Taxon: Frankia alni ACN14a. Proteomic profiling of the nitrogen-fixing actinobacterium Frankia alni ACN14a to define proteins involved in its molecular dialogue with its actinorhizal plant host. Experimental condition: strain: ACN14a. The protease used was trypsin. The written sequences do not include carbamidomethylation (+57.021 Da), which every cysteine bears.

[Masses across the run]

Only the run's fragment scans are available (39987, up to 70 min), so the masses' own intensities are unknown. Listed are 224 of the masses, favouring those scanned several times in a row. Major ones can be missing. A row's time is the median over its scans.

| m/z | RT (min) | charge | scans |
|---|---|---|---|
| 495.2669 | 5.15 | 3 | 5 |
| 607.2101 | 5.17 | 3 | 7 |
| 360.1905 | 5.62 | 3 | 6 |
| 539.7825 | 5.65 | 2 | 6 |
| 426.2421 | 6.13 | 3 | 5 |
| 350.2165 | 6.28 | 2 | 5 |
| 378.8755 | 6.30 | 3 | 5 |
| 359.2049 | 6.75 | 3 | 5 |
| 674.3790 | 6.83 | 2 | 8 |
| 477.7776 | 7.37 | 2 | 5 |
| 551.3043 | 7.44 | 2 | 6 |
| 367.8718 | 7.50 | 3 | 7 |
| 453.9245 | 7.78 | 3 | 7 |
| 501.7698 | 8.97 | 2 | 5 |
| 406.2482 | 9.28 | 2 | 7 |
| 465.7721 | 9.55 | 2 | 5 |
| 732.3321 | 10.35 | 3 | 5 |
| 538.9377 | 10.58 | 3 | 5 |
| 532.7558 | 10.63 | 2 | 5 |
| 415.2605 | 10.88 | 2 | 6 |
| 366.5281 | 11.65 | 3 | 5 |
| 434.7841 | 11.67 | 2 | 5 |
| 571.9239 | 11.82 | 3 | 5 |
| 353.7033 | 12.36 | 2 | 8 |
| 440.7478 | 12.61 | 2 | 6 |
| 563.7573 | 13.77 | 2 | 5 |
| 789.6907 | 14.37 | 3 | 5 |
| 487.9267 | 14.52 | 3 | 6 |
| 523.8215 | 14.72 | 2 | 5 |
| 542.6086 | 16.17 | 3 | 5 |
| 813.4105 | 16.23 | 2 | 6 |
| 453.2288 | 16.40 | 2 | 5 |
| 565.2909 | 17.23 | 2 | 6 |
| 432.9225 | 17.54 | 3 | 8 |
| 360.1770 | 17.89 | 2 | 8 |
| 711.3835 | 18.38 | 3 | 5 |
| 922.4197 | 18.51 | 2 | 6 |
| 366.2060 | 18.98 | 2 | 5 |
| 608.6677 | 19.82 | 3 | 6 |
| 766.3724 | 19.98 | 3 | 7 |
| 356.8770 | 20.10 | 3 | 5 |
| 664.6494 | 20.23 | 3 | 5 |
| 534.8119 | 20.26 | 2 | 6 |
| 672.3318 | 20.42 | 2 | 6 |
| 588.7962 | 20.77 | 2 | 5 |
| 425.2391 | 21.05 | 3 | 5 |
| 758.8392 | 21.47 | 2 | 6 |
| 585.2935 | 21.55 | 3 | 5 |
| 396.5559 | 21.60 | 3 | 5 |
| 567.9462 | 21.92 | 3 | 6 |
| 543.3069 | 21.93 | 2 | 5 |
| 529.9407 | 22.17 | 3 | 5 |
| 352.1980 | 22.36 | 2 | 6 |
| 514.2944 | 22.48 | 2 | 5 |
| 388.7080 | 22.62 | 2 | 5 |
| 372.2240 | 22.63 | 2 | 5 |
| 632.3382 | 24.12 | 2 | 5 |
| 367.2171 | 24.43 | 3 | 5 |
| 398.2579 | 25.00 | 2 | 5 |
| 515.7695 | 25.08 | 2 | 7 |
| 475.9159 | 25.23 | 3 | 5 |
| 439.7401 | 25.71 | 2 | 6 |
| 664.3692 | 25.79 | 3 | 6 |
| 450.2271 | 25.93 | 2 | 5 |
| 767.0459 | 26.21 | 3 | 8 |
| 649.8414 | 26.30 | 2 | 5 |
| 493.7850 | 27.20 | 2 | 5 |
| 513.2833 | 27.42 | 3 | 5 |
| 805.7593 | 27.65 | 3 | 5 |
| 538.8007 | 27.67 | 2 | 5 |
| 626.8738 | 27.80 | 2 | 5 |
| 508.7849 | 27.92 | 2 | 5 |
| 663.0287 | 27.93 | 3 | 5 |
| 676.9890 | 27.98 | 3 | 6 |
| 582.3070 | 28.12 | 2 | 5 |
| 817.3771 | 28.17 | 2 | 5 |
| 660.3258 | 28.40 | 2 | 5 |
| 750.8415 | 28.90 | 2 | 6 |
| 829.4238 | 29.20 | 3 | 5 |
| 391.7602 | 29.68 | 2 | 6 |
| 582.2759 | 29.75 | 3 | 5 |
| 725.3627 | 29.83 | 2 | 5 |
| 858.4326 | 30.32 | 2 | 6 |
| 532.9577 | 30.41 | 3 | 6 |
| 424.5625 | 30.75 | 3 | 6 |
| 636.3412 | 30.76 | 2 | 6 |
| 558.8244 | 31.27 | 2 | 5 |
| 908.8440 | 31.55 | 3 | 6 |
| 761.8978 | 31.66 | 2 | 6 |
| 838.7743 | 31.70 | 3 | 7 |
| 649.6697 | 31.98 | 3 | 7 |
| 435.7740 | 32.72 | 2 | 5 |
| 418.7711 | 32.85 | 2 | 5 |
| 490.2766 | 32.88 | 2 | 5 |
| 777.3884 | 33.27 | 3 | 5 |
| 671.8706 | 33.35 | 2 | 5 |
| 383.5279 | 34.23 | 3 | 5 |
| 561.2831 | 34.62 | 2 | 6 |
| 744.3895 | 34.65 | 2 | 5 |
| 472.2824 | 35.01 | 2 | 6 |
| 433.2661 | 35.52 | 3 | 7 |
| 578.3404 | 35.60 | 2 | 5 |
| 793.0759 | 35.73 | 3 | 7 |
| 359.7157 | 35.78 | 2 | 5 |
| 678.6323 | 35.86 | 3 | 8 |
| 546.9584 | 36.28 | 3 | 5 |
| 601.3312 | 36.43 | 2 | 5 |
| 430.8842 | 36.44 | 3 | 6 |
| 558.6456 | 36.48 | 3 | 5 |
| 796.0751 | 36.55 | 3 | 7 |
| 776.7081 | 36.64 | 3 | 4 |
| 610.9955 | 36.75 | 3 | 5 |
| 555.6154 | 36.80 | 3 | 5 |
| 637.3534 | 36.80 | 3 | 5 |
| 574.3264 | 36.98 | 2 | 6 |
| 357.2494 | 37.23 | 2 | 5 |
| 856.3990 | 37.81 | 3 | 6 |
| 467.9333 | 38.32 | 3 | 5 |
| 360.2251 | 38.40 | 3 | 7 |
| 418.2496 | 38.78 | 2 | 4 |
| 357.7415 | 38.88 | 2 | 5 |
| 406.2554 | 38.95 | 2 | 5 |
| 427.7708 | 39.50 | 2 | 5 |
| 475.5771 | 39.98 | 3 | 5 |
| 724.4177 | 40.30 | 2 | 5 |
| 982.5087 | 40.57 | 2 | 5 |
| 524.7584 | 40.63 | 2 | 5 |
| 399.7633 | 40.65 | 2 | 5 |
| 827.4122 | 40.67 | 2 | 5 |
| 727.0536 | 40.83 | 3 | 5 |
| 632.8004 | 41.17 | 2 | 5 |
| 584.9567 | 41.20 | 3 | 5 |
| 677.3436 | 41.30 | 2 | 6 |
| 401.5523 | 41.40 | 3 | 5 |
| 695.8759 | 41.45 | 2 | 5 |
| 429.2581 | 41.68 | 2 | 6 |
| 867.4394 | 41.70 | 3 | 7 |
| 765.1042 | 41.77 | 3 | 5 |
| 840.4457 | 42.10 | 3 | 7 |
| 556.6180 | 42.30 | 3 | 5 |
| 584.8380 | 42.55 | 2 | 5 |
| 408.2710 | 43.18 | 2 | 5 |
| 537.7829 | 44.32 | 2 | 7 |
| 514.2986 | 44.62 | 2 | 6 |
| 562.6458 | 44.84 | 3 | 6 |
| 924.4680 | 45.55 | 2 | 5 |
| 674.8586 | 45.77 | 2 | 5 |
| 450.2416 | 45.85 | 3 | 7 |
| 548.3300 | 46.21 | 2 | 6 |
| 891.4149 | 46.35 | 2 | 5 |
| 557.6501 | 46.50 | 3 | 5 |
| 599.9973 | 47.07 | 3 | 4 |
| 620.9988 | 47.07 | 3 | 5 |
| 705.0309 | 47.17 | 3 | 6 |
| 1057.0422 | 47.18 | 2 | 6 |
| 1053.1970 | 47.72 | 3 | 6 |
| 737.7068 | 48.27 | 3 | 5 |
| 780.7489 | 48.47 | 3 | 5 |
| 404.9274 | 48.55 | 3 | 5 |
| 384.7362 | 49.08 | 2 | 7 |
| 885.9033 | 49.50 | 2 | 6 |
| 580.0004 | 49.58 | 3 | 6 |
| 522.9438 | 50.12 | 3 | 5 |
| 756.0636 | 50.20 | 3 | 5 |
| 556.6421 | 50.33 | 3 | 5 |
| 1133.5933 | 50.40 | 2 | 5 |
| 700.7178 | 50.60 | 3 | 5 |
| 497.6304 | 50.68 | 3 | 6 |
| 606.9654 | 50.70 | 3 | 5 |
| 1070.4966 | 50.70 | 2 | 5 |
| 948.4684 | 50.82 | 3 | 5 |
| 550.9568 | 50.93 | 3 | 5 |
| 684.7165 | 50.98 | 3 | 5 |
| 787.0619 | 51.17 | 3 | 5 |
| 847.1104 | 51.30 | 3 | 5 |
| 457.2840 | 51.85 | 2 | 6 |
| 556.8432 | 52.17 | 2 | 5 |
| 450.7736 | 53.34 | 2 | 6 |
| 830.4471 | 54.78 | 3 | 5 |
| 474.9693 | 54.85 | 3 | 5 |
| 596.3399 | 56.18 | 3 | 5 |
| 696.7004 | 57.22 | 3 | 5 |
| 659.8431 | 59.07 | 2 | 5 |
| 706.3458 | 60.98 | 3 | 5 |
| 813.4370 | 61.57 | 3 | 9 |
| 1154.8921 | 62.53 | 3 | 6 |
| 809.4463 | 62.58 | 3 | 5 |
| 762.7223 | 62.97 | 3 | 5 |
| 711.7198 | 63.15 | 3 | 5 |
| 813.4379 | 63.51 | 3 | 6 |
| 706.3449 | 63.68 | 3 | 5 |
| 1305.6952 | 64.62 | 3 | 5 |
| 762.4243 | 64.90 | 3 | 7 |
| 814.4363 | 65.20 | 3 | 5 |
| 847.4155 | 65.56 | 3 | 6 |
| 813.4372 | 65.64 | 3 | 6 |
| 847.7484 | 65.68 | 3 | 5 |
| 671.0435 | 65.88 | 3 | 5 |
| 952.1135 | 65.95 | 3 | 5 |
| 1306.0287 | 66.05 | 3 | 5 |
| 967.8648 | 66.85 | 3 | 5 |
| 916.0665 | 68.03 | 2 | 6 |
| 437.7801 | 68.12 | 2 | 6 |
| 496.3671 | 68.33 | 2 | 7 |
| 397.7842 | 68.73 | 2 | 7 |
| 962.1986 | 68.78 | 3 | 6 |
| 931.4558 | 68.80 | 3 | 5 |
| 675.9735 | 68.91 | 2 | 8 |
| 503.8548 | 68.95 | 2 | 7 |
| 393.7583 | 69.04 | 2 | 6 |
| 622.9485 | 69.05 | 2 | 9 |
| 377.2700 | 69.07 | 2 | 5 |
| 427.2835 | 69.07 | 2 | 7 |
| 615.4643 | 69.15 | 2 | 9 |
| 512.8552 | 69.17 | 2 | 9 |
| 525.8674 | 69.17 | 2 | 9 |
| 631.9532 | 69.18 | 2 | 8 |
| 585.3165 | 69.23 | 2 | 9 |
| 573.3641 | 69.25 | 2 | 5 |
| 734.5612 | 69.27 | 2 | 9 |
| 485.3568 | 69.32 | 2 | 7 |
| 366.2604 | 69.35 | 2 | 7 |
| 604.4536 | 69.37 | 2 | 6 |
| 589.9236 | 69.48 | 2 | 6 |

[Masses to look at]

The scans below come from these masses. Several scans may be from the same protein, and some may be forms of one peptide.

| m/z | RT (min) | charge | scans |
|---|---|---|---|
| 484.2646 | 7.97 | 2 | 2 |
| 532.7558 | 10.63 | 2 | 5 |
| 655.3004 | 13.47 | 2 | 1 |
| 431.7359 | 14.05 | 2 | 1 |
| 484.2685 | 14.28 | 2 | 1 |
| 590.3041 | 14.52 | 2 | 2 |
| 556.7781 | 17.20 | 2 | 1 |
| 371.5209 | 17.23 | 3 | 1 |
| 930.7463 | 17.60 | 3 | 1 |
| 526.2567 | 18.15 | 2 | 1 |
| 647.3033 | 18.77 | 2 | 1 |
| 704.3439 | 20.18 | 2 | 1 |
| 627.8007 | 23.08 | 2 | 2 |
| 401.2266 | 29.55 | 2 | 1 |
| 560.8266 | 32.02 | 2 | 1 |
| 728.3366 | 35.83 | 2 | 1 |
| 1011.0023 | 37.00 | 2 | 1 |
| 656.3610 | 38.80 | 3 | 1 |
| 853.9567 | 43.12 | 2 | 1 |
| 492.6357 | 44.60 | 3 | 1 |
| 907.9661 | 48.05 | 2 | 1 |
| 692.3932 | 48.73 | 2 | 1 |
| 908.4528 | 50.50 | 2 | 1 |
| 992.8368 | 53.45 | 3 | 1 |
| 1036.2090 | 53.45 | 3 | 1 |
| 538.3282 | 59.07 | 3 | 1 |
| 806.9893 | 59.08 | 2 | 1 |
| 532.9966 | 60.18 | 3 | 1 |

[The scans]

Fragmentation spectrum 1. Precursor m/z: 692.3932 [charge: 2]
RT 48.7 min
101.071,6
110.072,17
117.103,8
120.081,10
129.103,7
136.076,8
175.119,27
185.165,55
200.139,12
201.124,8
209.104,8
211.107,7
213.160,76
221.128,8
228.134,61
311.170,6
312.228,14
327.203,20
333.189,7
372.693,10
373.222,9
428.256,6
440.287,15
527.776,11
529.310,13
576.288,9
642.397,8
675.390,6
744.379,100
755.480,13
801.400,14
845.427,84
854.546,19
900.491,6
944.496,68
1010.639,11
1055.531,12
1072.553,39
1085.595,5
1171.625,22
Identified fragments: 175.12 is y1 | 333.19 is y3 | 576.29 is y5 | 744.38 is y7 | 372.69 is y7(2+) | 845.43 is y8 | 944.50 is y9 | 1072.55 is y10 | 1171.63 is y11 | 213.16 is b2 | 312.23 is b3 | 440.29 is b4 | 1055.53 is y10-NH3 | 527.78 is y10-H2O(2+) | 185.17 is a2 | 200.14 is VQ-CO internal | 201.12 is VT internal | 228.13 is VQ internal | 327.20 is VVQ internal | 101.07 is Imm-Q
Potential peptides: {"LVVQVTPAGWSAR": "99%"}

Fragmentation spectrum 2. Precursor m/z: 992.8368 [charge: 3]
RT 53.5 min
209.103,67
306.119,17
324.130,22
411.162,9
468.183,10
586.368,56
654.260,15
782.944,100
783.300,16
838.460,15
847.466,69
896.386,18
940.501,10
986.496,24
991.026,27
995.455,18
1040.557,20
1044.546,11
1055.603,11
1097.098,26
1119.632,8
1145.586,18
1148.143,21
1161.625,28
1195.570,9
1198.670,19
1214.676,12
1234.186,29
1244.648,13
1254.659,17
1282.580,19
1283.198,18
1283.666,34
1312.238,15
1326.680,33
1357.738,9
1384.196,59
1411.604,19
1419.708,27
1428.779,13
Identified fragments: 586.37 is y6 | 1214.68 is y12 | 782.94 is y15(2+) | 847.47 is y16(2+) | 940.50 is y18(2+) | 991.03 is y19(2+) | 1040.56 is y20(2+) | 1097.10 is y21(2+) | 1161.63 is y22(2+) | 1254.66 is y23(2+) | 1326.68 is y25(2+) | 1384.20 is y26(2+) | 1419.71 is y27(2+) | 209.10 is b2 | 324.13 is b3 | 411.16 is b4 | 468.18 is b5 | 654.26 is b6 | 783.30 is b7 | 896.39 is b8 | 995.46 is b9 | 1282.58 is b12 | 1411.60 is b13 | 1195.57 is b22(2+) | 838.46 is y16-H2O(2+) | 306.12 is b3-H2O | 986.50 is parent-H2O(3+)
Potential peptides: {"HADSGWELVTADEPPRPTTTLDGLAGLR selected as M+1": "99%"}

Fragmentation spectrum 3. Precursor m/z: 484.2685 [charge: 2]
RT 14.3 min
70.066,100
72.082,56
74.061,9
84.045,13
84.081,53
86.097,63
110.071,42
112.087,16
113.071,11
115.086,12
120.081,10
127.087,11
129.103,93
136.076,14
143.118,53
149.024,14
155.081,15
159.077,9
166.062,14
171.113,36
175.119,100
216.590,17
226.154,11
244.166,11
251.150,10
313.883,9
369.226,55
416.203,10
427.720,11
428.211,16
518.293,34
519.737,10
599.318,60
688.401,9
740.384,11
Identified fragments: none
Potential peptides: no reliable match

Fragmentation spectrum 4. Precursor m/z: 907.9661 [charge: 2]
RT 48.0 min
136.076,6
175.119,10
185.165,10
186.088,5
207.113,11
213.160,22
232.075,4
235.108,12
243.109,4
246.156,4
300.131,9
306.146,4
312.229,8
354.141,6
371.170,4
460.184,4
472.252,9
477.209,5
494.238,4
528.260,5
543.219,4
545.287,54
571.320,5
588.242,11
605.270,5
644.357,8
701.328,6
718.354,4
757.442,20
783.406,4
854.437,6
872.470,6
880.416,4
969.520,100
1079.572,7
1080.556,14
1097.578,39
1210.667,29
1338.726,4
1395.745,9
Identified fragments: 175.12 is y1 | 246.16 is y2 | 545.29 is y5 | 644.36 is y6 | 757.44 is y7 | 872.47 is y8 | 969.52 is y9 | 1097.58 is y10 | 1210.67 is y11 | 1338.73 is y12 | 1395.75 is y13 | 235.11 is b2 | 306.15 is b3 | 477.21 is b5 | 605.27 is b6 | 718.35 is b7 | 528.26 is y5-NH3 | 1079.57 is y10-H2O | 1080.56 is y10-NH3 | 460.18 is b5-NH3 | 588.24 is b6-NH3 | 701.33 is b7-NH3 | 207.11 is a2 | 185.17 is LV-CO internal | 186.09 is AN internal | 213.16 is LV internal | 243.11 is ANG internal | 300.13 is NGQ internal | 371.17 is ANGQ internal | 136.08 is Imm-Y
Potential peptides: {"AYANGQIQPDLVPMAAR": "99%"}

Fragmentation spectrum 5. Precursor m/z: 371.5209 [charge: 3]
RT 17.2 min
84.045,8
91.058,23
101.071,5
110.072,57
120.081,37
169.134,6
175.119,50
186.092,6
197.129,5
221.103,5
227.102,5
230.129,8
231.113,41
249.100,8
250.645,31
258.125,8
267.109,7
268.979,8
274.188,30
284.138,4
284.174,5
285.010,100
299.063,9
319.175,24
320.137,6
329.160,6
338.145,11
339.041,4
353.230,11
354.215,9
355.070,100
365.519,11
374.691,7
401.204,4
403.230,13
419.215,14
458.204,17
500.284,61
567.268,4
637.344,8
Identified fragments: 175.12 is y1 | 274.19 is y2 | 403.23 is y3 | 500.28 is y4 | 250.65 is y4(2+) | 637.34 is y5 | 319.18 is y5(2+) | 419.22 is y7(2+) | 374.69 is y6-H2O(2+) | 258.13 is b2-H2O | 329.16 is b3-H2O | 458.20 is b4-H2O | 101.07 is a1 | 365.52 is parent-H2O(3+) | 227.10 is PE internal | 249.10 is EH-H2O internal | 267.11 is EH internal | 320.14 is AEH-H2O internal | 338.15 is AEH internal | 84.05 is Imm-E-H2O | 110.07 is Imm-H | 120.08 is Imm-F
Potential peptides: {"QFAEHPEVR": "99%"}

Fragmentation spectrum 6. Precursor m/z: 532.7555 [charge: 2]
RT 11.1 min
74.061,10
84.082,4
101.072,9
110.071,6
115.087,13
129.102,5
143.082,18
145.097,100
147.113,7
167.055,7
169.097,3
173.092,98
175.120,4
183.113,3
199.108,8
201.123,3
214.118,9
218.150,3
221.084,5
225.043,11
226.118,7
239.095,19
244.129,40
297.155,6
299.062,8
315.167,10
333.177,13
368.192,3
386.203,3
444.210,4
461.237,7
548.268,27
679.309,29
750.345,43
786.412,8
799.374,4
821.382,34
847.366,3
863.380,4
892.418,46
Identified fragments: 147.11 is y1 | 333.18 is y3 | 461.24 is y4 | 548.27 is y5 | 679.31 is y6 | 750.35 is y7 | 821.38 is y8 | 892.42 is y9 | 173.09 is b2 | 244.13 is b3 | 315.17 is b4 | 386.20 is b5 | 129.10 is y1-H2O | 444.21 is y4-NH3 | 226.12 is b3-H2O | 297.16 is b4-H2O | 368.19 is b5-H2O | 74.06 is a1 | 145.10 is a2 | 115.09 is AA-CO internal | 143.08 is AA internal | 214.12 is AAA internal | 84.08 is Imm-K-NH3 | 101.07 is Imm-Q
Potential peptides: {"TAAAAMSQGEK": "99%"}

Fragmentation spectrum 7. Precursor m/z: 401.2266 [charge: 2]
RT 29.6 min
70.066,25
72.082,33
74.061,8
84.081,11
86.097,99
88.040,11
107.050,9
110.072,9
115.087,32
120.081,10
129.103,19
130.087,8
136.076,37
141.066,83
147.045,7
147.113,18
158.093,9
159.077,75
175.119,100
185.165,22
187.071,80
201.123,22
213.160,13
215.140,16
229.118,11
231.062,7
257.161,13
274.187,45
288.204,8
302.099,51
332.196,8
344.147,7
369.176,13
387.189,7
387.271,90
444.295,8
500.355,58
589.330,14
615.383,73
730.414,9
Identified fragments: 175.12 is y1 | 274.19 is y2 | 387.27 is y3 | 500.36 is y4 | 615.38 is y5 | 730.41 is y6 | 187.07 is b2 | 302.10 is b3 | 158.09 is y1-NH3 | 257.16 is y2-NH3 | 159.08 is a2 | 185.17 is IV-CO internal | 201.12 is DL-CO internal | 213.16 is IV internal | 229.12 is DL internal | 231.06 is DD internal | 344.15 is DDL internal | 72.08 is Imm-V | 86.10 is Imm-L/I | 88.04 is Imm-D
Potential peptides: {"ADDLIVR": "99%"}

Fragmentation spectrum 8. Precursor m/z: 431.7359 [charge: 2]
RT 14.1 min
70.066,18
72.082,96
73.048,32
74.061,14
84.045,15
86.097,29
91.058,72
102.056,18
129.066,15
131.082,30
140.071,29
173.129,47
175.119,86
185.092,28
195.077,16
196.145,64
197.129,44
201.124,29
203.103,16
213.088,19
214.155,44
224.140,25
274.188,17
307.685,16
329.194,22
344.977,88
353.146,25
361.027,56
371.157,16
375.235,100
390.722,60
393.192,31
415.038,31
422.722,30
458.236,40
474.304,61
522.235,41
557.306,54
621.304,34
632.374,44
Identified fragments: 175.12 is y1 | 274.19 is y2 | 375.24 is y3 | 474.30 is y4 | 632.37 is y6 | 307.69 is y6-H2O(2+) | 213.09 is b2-H2O | 371.16 is b4-H2O | 102.06 is a1 | 203.10 is a2 | 72.08 is Imm-V | 74.06 is Imm-T | 84.05 is Imm-E-H2O
Potential peptides: {"ETGTVTVR": "99%"}

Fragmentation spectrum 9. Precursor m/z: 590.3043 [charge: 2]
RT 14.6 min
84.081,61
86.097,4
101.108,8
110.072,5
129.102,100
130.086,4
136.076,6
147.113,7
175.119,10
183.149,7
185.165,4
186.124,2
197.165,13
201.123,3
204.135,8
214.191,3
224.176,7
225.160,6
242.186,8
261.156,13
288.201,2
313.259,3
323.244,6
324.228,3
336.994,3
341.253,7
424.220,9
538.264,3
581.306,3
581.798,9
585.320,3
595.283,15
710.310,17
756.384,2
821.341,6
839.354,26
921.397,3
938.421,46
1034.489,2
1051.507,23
Identified fragments: 147.11 is y1 | 204.14 is y2 | 261.16 is y3 | 424.22 is y4 | 538.26 is y5 | 595.28 is y6 | 710.31 is y7 | 839.35 is y8 | 938.42 is y9 | 1051.51 is y10 | 242.19 is b2 | 341.25 is b3 | 585.32 is b5 | 756.38 is b7 | 129.10 is y1-H2O | 130.09 is y1-NH3 | 186.12 is y2-H2O | 821.34 is y8-H2O | 921.40 is y9-NH3 | 1034.49 is y10-NH3 | 224.18 is b2-H2O | 225.16 is b2-NH3 | 323.24 is b3-H2O | 324.23 is b3-NH3 | 101.11 is a1 | 214.19 is a2 | 313.26 is a3 | 581.31 is parent-H2O(2+) | 84.08 is Imm-K-NH3 | 86.10 is Imm-L/I | 136.08 is Imm-Y
Potential peptides: {"KLVEDGNYGGK": "99%"}

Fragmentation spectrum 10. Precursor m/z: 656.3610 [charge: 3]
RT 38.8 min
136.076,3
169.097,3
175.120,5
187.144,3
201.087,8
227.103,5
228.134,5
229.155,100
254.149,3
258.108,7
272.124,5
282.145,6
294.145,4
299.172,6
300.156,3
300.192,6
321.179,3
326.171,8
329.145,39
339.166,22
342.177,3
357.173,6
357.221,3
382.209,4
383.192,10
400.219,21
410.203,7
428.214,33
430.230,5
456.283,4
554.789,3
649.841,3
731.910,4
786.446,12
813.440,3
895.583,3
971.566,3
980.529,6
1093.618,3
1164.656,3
Identified fragments: 175.12 is y1 | 786.45 is y8 | 980.53 is y10 | 1093.62 is y11 | 1164.66 is y12 | 731.91 is y16(2+) | 813.44 is y17(2+) | 342.18 is b3 | 136.08 is Imm-Y
Potential peptides: {"VNQYGGAIALGHPLASSGVR": "85%", "none of these": "15%"}

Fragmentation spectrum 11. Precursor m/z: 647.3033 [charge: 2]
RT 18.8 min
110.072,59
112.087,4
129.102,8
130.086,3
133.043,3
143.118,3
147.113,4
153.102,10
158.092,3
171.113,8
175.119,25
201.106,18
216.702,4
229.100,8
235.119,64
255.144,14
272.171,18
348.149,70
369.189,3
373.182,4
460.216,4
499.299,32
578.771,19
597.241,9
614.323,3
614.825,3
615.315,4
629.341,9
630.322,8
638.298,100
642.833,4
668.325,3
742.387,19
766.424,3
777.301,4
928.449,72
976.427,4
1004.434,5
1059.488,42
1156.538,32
Identified fragments: 175.12 is y1 | 272.17 is y2 | 499.30 is y4 | 614.32 is y5 | 742.39 is y7 | 928.45 is y9 | 1059.49 is y10 | 1156.54 is y11 | 578.77 is y11(2+) | 235.12 is b2 | 158.09 is y1-NH3 | 255.14 is y2-NH3 | 369.19 is y3-NH3 | 348.15 is b3-H2O | 777.30 is b8-H2O | 1004.43 is b10-H2O | 638.30 is parent-H2O(2+) | 201.11 is PM-CO internal | 229.10 is PM internal | 110.07 is Imm-H | 112.09 is Imm-R-NH3
Potential peptides: {"HPMGEGADLNPR": "99%"}

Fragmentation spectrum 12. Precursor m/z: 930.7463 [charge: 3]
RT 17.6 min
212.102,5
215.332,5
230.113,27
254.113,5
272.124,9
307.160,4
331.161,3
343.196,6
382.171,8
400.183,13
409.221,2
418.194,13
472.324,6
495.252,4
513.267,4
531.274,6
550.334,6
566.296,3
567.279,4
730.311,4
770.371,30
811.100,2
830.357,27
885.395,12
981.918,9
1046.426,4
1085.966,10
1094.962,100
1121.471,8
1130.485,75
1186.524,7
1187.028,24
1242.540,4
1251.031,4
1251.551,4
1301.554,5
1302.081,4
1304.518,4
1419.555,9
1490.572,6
Identified fragments: 409.22 is y3 | 770.37 is y6 | 885.40 is y7 | 830.36 is y14(2+) | 981.92 is y17(2+) | 1046.43 is y18(2+) | 1094.96 is y19(2+) | 1130.49 is y20(2+) | 1187.03 is y21(2+) | 1251.03 is y22(2+) | 1301.55 is y23(2+) | 418.19 is b4 | 531.27 is b5 | 1085.97 is y19-H2O(2+) | 1121.47 is y20-H2O(2+) | 1242.54 is y22-NH3(2+) | 272.12 is b3-H2O | 400.18 is b4-H2O | 513.27 is b5-H2O | 212.10 is TQ-H2O internal | 230.11 is TQ internal | 331.16 is TTQ internal | 343.20 is TQI internal
Potential peptides: {"STTQIAPETSDTRTDEGDDHSHYAR": "90%"}

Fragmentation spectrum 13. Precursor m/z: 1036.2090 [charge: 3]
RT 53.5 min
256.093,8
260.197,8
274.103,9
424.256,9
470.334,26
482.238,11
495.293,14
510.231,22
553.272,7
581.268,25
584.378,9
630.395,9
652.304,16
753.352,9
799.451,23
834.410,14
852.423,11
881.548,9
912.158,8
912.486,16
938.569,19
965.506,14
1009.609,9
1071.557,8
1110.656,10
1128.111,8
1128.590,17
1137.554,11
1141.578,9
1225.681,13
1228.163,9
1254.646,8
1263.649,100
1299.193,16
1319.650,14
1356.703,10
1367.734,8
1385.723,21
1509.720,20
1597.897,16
Identified fragments: 260.20 is y2 | 470.33 is y4 | 584.38 is y5 | 881.55 is y8 | 938.57 is y9 | 1009.61 is y10 | 1110.66 is y11 | 1225.68 is y12 | 1597.90 is y15 | 799.45 is y15(2+) | 1071.56 is y21(2+) | 1128.11 is y22(2+) | 1228.16 is y24(2+) | 1299.19 is y26(2+) | 1367.73 is y27(2+) | 274.10 is b3 | 510.23 is b5 | 581.27 is b6 | 652.30 is b7 | 753.35 is b8 | 852.42 is b9 | 965.51 is b10 | 1137.55 is b12 | 1509.72 is b16 | 256.09 is b3-H2O | 834.41 is b9-H2O | 1319.65 is b14-H2O | 482.24 is a5 | 553.27 is a6
Potential peptides: {"GSEVHAATVIGDTVGDPFKDTAGPSINPLLK": "99%"}

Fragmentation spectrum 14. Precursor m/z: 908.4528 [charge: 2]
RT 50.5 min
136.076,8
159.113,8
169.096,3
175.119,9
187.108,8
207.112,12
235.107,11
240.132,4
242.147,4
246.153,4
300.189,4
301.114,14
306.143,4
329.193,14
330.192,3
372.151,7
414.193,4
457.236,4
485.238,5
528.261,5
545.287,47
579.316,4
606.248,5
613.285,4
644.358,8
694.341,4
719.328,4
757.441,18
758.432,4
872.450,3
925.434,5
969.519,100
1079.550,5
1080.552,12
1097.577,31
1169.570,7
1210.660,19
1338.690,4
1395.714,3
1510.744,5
Relative to scan 4, this peptide measures about 0.97 Da heavier. Recurring here: scan 4's y5, y6, y7, y8, y9, y10, y11 and y13. Moved by the same mass: scan 4's b6 to 606.25, b7 to 719.33.
Identified fragments: 175.12 is y1 | 246.15 is y2 | 545.29 is y5 | 644.36 is y6 | 757.44 is y7 | 872.45 is y8 | 969.52 is y9 | 1097.58 is y10 | 1210.66 is y11 | 1395.71 is y13 | 1510.74 is y14 | 235.11 is b2 | 306.14 is b3 | 606.25 is b6 | 719.33 is b7 | 528.26 is y5-NH3 | 1079.55 is y10-H2O | 1080.55 is y10-NH3 | 207.11 is a2 | 242.15 is QI internal | 301.11 is N[Deamidated]GQ internal | 372.15 is AN[Deamidated]GQ internal | 136.08 is Imm-Y
Potential peptides: {"AYAN[Deamidated]GQIQPDLVPMAAR": "95%"}

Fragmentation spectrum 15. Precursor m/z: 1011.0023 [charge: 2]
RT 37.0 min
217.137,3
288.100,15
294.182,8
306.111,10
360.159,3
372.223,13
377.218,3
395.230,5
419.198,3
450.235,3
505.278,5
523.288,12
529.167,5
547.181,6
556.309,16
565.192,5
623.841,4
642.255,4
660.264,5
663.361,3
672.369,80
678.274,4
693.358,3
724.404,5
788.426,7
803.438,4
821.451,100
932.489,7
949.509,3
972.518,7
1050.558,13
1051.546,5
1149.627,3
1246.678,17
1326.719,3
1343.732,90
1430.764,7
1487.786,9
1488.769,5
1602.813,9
Identified fragments: 372.22 is y3 | 556.31 is y5 | 724.40 is y7 | 821.45 is y8 | 949.51 is y9 | 1050.56 is y10 | 1149.63 is y11 | 1246.68 is y12 | 623.84 is y12(2+) | 1343.73 is y13 | 672.37 is y13(2+) | 1430.76 is y14 | 1487.79 is y15 | 1602.81 is y16 | 306.11 is b3 | 419.20 is b4 | 678.27 is b7 | 803.44 is y8-H2O | 932.49 is y9-NH3 | 663.36 is y13-H2O(2+) | 288.10 is b3-H2O | 660.26 is b7-H2O | 294.18 is PPV internal | 360.16 is MID internal | 395.23 is PPVT internal | 450.24 is PPAPS internal | 523.29 is PPVTQ internal
Potential peptides: {"SSMIDGSPPVTQPPAPSPQK": "99%"}

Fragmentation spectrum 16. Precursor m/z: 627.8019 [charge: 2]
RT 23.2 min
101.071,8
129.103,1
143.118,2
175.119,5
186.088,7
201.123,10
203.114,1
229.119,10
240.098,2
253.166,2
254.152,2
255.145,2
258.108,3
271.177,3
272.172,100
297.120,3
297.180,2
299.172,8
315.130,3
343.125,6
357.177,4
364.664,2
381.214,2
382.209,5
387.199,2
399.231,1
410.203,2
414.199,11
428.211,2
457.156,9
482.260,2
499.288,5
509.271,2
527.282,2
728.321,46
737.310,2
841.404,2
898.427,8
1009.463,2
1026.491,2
Identified fragments: 175.12 is y1 | 272.17 is y2 | 387.20 is y3 | 728.32 is y6 | 364.66 is y6(2+) | 841.40 is y7 | 898.43 is y8 | 1026.49 is y9 | 229.12 is b2 | 357.18 is b3 | 414.20 is b4 | 527.28 is b5 | 255.15 is y2-NH3 | 1009.46 is y9-NH3 | 509.27 is b5-H2O | 201.12 is a2 | 499.29 is a5 | 186.09 is QG internal | 240.10 is EQ-H2O internal | 258.11 is EQ internal | 297.12 is EQG-H2O internal | 299.17 is QGI internal | 315.13 is EQG internal | 428.21 is EQGI internal | 457.16 is PEDD internal | 101.07 is Imm-Q
Potential peptides: {"VEQGIPEDDPR": "99%"}

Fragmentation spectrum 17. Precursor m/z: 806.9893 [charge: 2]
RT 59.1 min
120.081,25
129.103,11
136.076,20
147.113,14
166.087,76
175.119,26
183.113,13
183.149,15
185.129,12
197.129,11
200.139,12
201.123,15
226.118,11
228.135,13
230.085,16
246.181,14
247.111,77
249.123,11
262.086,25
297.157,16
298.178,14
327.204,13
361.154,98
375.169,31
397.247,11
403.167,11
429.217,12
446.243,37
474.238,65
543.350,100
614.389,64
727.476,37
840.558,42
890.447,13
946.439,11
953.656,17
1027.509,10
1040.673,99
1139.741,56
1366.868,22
Identified fragments: 147.11 is y1 | 246.18 is y2 | 543.35 is y5 | 614.39 is y6 | 727.48 is y7 | 840.56 is y8 | 1040.67 is y10 | 1139.74 is y11 | 1366.87 is y13 | 247.11 is b2 | 361.15 is b3 | 474.24 is b4 | 129.10 is y1-H2O | 183.11 is b2-CH4SO | 297.16 is b3-CH4SO | 446.24 is a4 | 185.13 is IA internal | 200.14 is NL-CO internal | 201.12 is SL internal | 228.14 is NL internal | 262.09 is M[Oxidation]N internal | 298.18 is PTV internal | 327.20 is NLV internal | 375.17 is M[Oxidation]NL internal | 397.25 is PTVV internal
Potential peptides: {"VM[Oxidation]NLVSLLIAPTVVK": "99%"}

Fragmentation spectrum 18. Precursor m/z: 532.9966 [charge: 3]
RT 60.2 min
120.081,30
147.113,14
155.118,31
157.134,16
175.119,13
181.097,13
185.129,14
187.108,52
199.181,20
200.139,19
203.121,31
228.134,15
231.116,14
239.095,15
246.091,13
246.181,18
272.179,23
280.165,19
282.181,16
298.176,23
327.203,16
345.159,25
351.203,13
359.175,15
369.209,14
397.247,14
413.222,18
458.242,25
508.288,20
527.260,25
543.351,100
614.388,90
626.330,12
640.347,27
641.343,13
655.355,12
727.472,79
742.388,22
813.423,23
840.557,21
Against scan 17, the neutral mass is about 16.00 Da lighter. Shared peaks include scan 17's y1, y2, y5, y6, y7 and y8. Moved by the same mass: that scan's b2 to 231.12, b3 to 345.16, b4 to 458.24.
Identified fragments: 147.11 is y1 | 246.18 is y2 | 543.35 is y5 | 272.18 is y5(2+) | 614.39 is y6 | 727.47 is y7 | 840.56 is y8 | 231.12 is b2 | 345.16 is b3 | 458.24 is b4 | 626.33 is b6-H2O | 203.12 is a2 | 157.13 is IA-CO internal | 185.13 is IA internal | 187.11 is VS internal | 200.14 is NL-CO internal | 228.13 is NL internal | 246.09 is MN internal | 280.17 is PTV-H2O internal | 282.18 is IAP internal | 298.18 is PTV internal | 327.20 is NLV internal | 359.18 is MNL internal | 397.25 is PTVV internal
Potential peptides: {"VMNLVSLLIAPTVVK": "99%"}

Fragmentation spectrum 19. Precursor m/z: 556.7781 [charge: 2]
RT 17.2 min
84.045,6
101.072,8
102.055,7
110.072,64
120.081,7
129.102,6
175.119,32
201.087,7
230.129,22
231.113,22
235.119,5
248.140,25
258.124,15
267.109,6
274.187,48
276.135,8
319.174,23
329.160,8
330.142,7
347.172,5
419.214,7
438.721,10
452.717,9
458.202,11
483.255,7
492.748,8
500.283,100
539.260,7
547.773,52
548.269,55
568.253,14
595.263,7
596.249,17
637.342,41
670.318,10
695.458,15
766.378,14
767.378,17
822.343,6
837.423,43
Same neutral mass as scan 5, at another charge and at about the same time. Shared peaks include scan 5's y1, y2, y4, y5, y5(2+) and y7(2+).
Identified fragments: 175.12 is y1 | 274.19 is y2 | 500.28 is y4 | 637.34 is y5 | 319.17 is y5(2+) | 766.38 is y6 | 837.42 is y7 | 419.21 is y7(2+) | 492.75 is y8(2+) | 276.14 is b2 | 347.17 is b3 | 483.26 is y4-NH3 | 258.12 is b2-H2O | 329.16 is b3-H2O | 330.14 is b3-NH3 | 458.20 is b4-H2O | 595.26 is b5-H2O | 596.25 is b5-NH3 | 822.34 is b7-NH3 | 101.07 is a1 | 248.14 is a2 | 547.77 is parent-H2O(2+) | 548.27 is parent-NH3(2+) | 201.09 is AE internal | 235.12 is HP internal | 267.11 is EH internal | 84.05 is Imm-E-H2O | 102.06 is Imm-E | 110.07 is Imm-H | 120.08 is Imm-F
Potential peptides: {"QFAEHPEVR": "99%"}

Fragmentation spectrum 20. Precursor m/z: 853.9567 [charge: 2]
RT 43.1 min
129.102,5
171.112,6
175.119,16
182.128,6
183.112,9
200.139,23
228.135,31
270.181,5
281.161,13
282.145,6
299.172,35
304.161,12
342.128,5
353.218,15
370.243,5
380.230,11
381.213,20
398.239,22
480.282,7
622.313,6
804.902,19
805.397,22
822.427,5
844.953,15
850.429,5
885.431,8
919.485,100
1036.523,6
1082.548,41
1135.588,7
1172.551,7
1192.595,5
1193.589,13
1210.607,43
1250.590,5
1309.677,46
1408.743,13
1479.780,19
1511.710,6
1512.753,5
Identified fragments: 175.12 is y1 | 622.31 is y6 | 822.43 is y8 | 919.49 is y9 | 1082.55 is y10 | 1210.61 is y11 | 1309.68 is y12 | 1408.74 is y13 | 1479.78 is y14 | 228.14 is b2 | 299.17 is b3 | 398.24 is b4 | 1192.60 is y11-H2O | 1193.59 is y11-NH3 | 281.16 is b3-H2O | 282.15 is b3-NH3 | 380.23 is b4-H2O | 381.21 is b4-NH3 | 480.28 is b5-NH3 | 200.14 is a2 | 370.24 is a4 | 844.95 is parent-H2O(2+) | 171.11 is VA internal | 270.18 is VAV internal
Potential peptides: {"QVAVVQYPSLSSSSVR": "99%"}

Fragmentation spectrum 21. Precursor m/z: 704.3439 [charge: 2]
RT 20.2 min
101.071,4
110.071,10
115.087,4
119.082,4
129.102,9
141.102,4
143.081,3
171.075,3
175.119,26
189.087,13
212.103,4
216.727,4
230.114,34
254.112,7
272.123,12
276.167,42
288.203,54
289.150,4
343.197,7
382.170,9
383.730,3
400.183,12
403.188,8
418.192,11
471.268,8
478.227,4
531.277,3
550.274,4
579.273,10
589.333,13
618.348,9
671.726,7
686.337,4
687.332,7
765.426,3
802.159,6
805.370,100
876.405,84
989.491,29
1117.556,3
Identified fragments: 175.12 is y1 | 276.17 is y2 | 478.23 is y4 | 579.27 is y5 | 805.37 is y7 | 403.19 is y7(2+) | 876.41 is y8 | 989.49 is y9 | 1117.56 is y10 | 189.09 is b2 | 418.19 is b4 | 531.28 is b5 | 550.27 is y10-H2O(2+) | 171.08 is b2-H2O | 272.12 is b3-H2O | 400.18 is b4-H2O | 212.10 is TQ-H2O internal | 230.11 is TQ internal | 343.20 is TQI internal | 101.07 is Imm-Q
Potential peptides: {"STTQIAPETSDTR selected as M+1": "99%"}

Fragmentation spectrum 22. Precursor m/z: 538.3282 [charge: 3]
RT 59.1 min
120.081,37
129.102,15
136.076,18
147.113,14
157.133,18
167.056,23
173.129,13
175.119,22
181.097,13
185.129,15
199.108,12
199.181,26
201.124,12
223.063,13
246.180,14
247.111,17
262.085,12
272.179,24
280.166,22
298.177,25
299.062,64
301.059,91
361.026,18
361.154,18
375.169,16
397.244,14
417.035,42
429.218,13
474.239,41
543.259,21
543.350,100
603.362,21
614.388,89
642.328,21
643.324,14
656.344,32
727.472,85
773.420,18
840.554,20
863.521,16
Same neutral mass as scan 17, in a different charge state and at about the same time. Shared peaks include that scan's b3, b4, y1, y2, y5, y6, y7 and y8.
Identified fragments: 147.11 is y1 | 246.18 is y2 | 173.13 is y3(2+) | 543.35 is y5 | 272.18 is y5(2+) | 614.39 is y6 | 727.47 is y7 | 840.55 is y8 | 247.11 is b2 | 361.15 is b3 | 474.24 is b4 | 773.42 is b7 | 129.10 is y1-H2O | 642.33 is b6-H2O | 157.13 is IA-CO internal | 181.10 is PT-H2O internal | 185.13 is IA internal | 199.11 is PT internal | 201.12 is SL internal | 262.09 is M[Oxidation]N internal | 280.17 is PTV-H2O internal | 298.18 is PTV internal | 375.17 is M[Oxidation]NL internal | 397.24 is PTVV internal
Potential peptides: {"VM[Oxidation]NLVSLLIAPTVVK": "99%"}

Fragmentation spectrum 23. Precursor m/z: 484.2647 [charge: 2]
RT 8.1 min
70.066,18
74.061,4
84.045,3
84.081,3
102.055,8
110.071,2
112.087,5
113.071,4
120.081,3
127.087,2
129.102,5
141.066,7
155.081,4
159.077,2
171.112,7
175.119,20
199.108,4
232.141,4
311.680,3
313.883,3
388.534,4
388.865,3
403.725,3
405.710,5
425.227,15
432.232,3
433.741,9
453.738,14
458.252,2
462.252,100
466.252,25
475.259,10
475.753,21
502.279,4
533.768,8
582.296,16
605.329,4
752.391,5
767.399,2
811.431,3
Identified fragments: 175.12 is y1 | 232.14 is y2 | 466.25 is y4 | 311.68 is y5(2+) | 433.74 is y7(2+) | 199.11 is b2 | 502.28 is b4 | 605.33 is y5-NH3 | 752.39 is y6-NH3 | 425.23 is y7-NH3(2+) | 74.06 is a1 | 171.11 is a2 | 475.26 is parent-H2O(2+) | 475.75 is parent-NH3(2+) | 70.07 is Imm-P | 110.07 is Imm-H | 112.09 is Imm-R-NH3 | 120.08 is Imm-F
Potential peptides: {"TPFRPHGR": "99%"}

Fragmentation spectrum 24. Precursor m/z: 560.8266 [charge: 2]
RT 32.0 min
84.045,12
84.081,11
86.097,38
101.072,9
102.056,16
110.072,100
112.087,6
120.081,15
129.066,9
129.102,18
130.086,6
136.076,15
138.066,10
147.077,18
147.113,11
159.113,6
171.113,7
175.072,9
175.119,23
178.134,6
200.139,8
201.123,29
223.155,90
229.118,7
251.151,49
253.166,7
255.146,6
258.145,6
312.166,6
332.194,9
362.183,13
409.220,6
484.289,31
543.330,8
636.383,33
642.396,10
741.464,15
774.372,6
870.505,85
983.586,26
Identified fragments: 175.12 is y1 | 543.33 is y5 | 642.40 is y6 | 741.46 is y7 | 870.51 is y8 | 983.59 is y9 | 251.15 is b2 | 255.15 is y2-NH3 | 312.17 is y3-NH3 | 362.18 is b3-H2O | 223.16 is a2 | 171.11 is LG internal | 201.12 is VT internal | 229.12 is EV internal | 84.05 is Imm-E-H2O | 86.10 is Imm-L/I | 102.06 is Imm-E | 110.07 is Imm-H | 112.09 is Imm-R-NH3
Potential peptides: {"HIEVVTLGPR": "99%"}

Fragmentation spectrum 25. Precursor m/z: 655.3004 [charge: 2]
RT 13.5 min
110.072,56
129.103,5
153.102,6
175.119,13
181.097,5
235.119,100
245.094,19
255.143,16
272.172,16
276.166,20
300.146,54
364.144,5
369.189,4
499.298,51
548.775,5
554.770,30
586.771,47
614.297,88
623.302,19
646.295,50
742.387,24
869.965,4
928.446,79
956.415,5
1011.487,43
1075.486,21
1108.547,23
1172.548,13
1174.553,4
Compared with scan 11, the neutral mass is about 15.99 Da heavier. Recurring here: that scan's b2, y1, y2, y4, y7 and y9. Shifted by that mass, divided by the ion's charge: that scan's y10 to 1075.49, y11 to 1172.55, y11(2+) to 586.77.
Identified fragments: 175.12 is y1 | 272.17 is y2 | 499.30 is y4 | 742.39 is y7 | 928.45 is y9 | 1075.49 is y10 | 1172.55 is y11 | 586.77 is y11(2+) | 235.12 is b2 | 255.14 is y2-NH3 | 369.19 is y3-NH3 | 1011.49 is y10-CH4SO | 554.77 is y11-CH4SO(2+) | 364.14 is b3-H2O | 623.30 is parent-CH4SO(2+) | 646.30 is parent-H2O(2+) | 245.09 is PM[Oxidation] internal | 110.07 is Imm-H
Potential peptides: {"HPM[Oxidation]GEGADLNPR": "99%"}

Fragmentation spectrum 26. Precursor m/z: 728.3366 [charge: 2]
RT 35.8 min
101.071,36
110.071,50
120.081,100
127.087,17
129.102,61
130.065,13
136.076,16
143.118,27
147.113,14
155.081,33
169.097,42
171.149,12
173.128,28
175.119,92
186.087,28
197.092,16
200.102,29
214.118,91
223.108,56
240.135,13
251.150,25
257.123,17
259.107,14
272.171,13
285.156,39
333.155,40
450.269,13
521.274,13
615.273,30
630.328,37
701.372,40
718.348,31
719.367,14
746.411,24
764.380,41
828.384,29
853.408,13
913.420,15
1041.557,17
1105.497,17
Identified fragments: 223.11 is y2 | 630.33 is b5 | 1105.50 is b9 | 333.16 is y3-H2O | 101.07 is Imm-Q | 120.08 is Imm-F
Potential peptides: {"CKELVEM[Oxidation]AQQFG": "55%", "none of these": "45%"}

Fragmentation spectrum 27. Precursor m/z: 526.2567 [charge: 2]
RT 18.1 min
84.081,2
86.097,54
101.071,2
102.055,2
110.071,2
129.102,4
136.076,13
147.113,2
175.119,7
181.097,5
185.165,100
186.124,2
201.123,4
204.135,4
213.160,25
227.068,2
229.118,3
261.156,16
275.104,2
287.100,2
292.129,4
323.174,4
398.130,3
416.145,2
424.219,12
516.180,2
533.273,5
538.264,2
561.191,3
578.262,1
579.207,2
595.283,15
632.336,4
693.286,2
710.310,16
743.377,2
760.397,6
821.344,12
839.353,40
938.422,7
Relative to scan 9, this peptide measures about 128.10 Da lighter. Recurring here: that scan's y2, y3, y4, y5, y6, y7, y8 and y9. Shifted by that mass: scan 9's b3 to 213.16 (b2 here).
Identified fragments: 147.11 is y1 | 204.14 is y2 | 261.16 is y3 | 424.22 is y4 | 538.26 is y5 | 595.28 is y6 | 710.31 is y7 | 839.35 is y8 | 938.42 is y9 | 213.16 is b2 | 129.10 is y1-H2O | 186.12 is y2-H2O | 578.26 is y6-NH3 | 693.29 is y7-NH3 | 821.34 is y8-H2O | 185.17 is a2 | 201.12 is VE-CO internal | 229.12 is VE internal | 287.10 is DGN internal | 84.08 is Imm-K-NH3 | 86.10 is Imm-L/I | 102.06 is Imm-E | 136.08 is Imm-Y
Potential peptides: {"LVEDGNYGGK": "99%"}

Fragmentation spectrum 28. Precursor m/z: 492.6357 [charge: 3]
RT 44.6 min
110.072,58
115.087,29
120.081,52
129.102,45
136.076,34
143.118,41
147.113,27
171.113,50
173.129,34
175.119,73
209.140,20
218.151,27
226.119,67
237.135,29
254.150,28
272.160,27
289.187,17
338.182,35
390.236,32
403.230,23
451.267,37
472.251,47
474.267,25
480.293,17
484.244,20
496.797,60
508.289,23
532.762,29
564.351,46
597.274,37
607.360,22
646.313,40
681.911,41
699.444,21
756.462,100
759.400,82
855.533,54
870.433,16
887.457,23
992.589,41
Identified fragments: 147.11 is y1 | 218.15 is y2 | 289.19 is y3 | 390.24 is y4 | 699.44 is y7 | 756.46 is y8 | 855.53 is y9 | 992.59 is y10 | 496.80 is y10(2+) | 681.91 is y14(2+) | 171.11 is b2 | 129.10 is y1-H2O | 272.16 is y3-NH3 | 143.12 is a2 | 254.15 is VGP internal | 338.18 is TVH internal | 451.27 is LTVH internal | 110.07 is Imm-H
Potential peptides: {"LGLTVHVGPIVTAAK": "98%"}

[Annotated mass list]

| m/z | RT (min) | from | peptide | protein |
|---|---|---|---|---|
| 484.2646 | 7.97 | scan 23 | TPFRPHGR | Beta-ketoadipyl CoA thiolase with thiolase-like domain (Q0RNY9) |
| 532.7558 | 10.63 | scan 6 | TAAAAMSQGEK | hppA |
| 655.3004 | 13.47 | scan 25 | HPM[Oxidation]GEGADLNPR | Beta-ketoadipyl CoA thiolase with thiolase-like domain (Q0RNY9) |
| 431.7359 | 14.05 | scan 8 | ETGTVTVR | hrcA |
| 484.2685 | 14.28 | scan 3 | not assigned | - |
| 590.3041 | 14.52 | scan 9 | KLVEDGNYGGK | hppA |
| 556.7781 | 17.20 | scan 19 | QFAEHPEVR | Beta-ketoadipyl CoA thiolase with thiolase-like domain (Q0RNY9) |
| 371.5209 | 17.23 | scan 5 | QFAEHPEVR | Beta-ketoadipyl CoA thiolase with thiolase-like domain (Q0RNY9) |
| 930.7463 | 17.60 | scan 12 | STTQIAPETSDTRTDEGDDHSHYAR | DUF3039 domain-containing protein (Q0RS90) |
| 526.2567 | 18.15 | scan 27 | LVEDGNYGGK | hppA |
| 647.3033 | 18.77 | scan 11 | HPMGEGADLNPR | Beta-ketoadipyl CoA thiolase with thiolase-like domain (Q0RNY9) |
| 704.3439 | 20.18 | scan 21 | STTQIAPETSDTR selected as M+1 | DUF3039 domain-containing protein (Q0RS90) |
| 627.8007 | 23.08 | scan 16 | VEQGIPEDDPR | hppA |
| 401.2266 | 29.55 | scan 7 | ADDLIVR | Beta-ketoadipyl CoA thiolase with thiolase-like domain (Q0RNY9) |
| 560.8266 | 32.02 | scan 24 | HIEVVTLGPR | hrcA |
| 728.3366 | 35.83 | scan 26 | CKELVEM[Oxidation]AQQFG (uncertain) | DUF3039 domain-containing protein (Q0RS90), if the peptide is right |
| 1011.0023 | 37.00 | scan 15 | SSMIDGSPPVTQPPAPSPQK | hppA |
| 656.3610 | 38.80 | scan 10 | VNQYGGAIALGHPLASSGVR | Beta-ketoadipyl CoA thiolase with thiolase-like domain (Q0RNY9) |
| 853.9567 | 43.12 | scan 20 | QVAVVQYPSLSSSSVR | hrcA |
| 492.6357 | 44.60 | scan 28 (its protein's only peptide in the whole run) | LGLTVHVGPIVTAAK | ispH (rests on one peptide) |
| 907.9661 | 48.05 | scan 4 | AYANGQIQPDLVPMAAR | Beta-ketoadipyl CoA thiolase with thiolase-like domain (Q0RNY9) |
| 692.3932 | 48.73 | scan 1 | LVVQVTPAGWSAR | Biotin synthase auxiliary protein (Q0RD45) |
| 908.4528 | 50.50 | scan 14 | AYAN[Deamidated]GQIQPDLVPMAAR | Beta-ketoadipyl CoA thiolase with thiolase-like domain (Q0RNY9) |
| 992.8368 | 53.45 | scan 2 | HADSGWELVTADEPPRPTTTLDGLAGLR selected as M+1 | Beta-ketoadipyl CoA thiolase with thiolase-like domain (Q0RNY9) |
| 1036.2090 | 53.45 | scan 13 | GSEVHAATVIGDTVGDPFKDTAGPSINPLLK | hppA |
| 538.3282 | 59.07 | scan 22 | VM[Oxidation]NLVSLLIAPTVVK | hppA |
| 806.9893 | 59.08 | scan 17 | VM[Oxidation]NLVSLLIAPTVVK | hppA |
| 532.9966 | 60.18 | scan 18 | VMNLVSLLIAPTVVK | hppA |

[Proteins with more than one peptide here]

- Scans 2, 4, 5, 7, 10, 11, 14, 19, 23 and 25: 7 peptides of Beta-ketoadipyl CoA thiolase with thiolase-like domain (FRAAL2097, Q0RNY9). These scans cover residues 23-29, 120-131, 178-230, 329-348 and 356-364 of its 395 residues.
- Scans 6, 9, 13, 15, 16, 17, 18, 22 and 27: 7 peptides of K(+)-insensitive pyrophosphate-energized proton pump (hppA, Q0RBI5). These scans cover residues 105-115, 190-200, 641-697 and 731-750 of its 753 residues.
- Scans 8, 20 and 24: 3 peptides of Heat-inducible transcription repressor HrcA (hrcA, Q0RP78). These scans cover residues 119-144 and 271-278 of its 339 residues.
- Scans 12 and 21: 2 peptides of DUF3039 domain-containing protein (FRAAL0909, Q0RS90). These scans cover residues 2-26 of its 74 residues. Scan 26 may belong here too.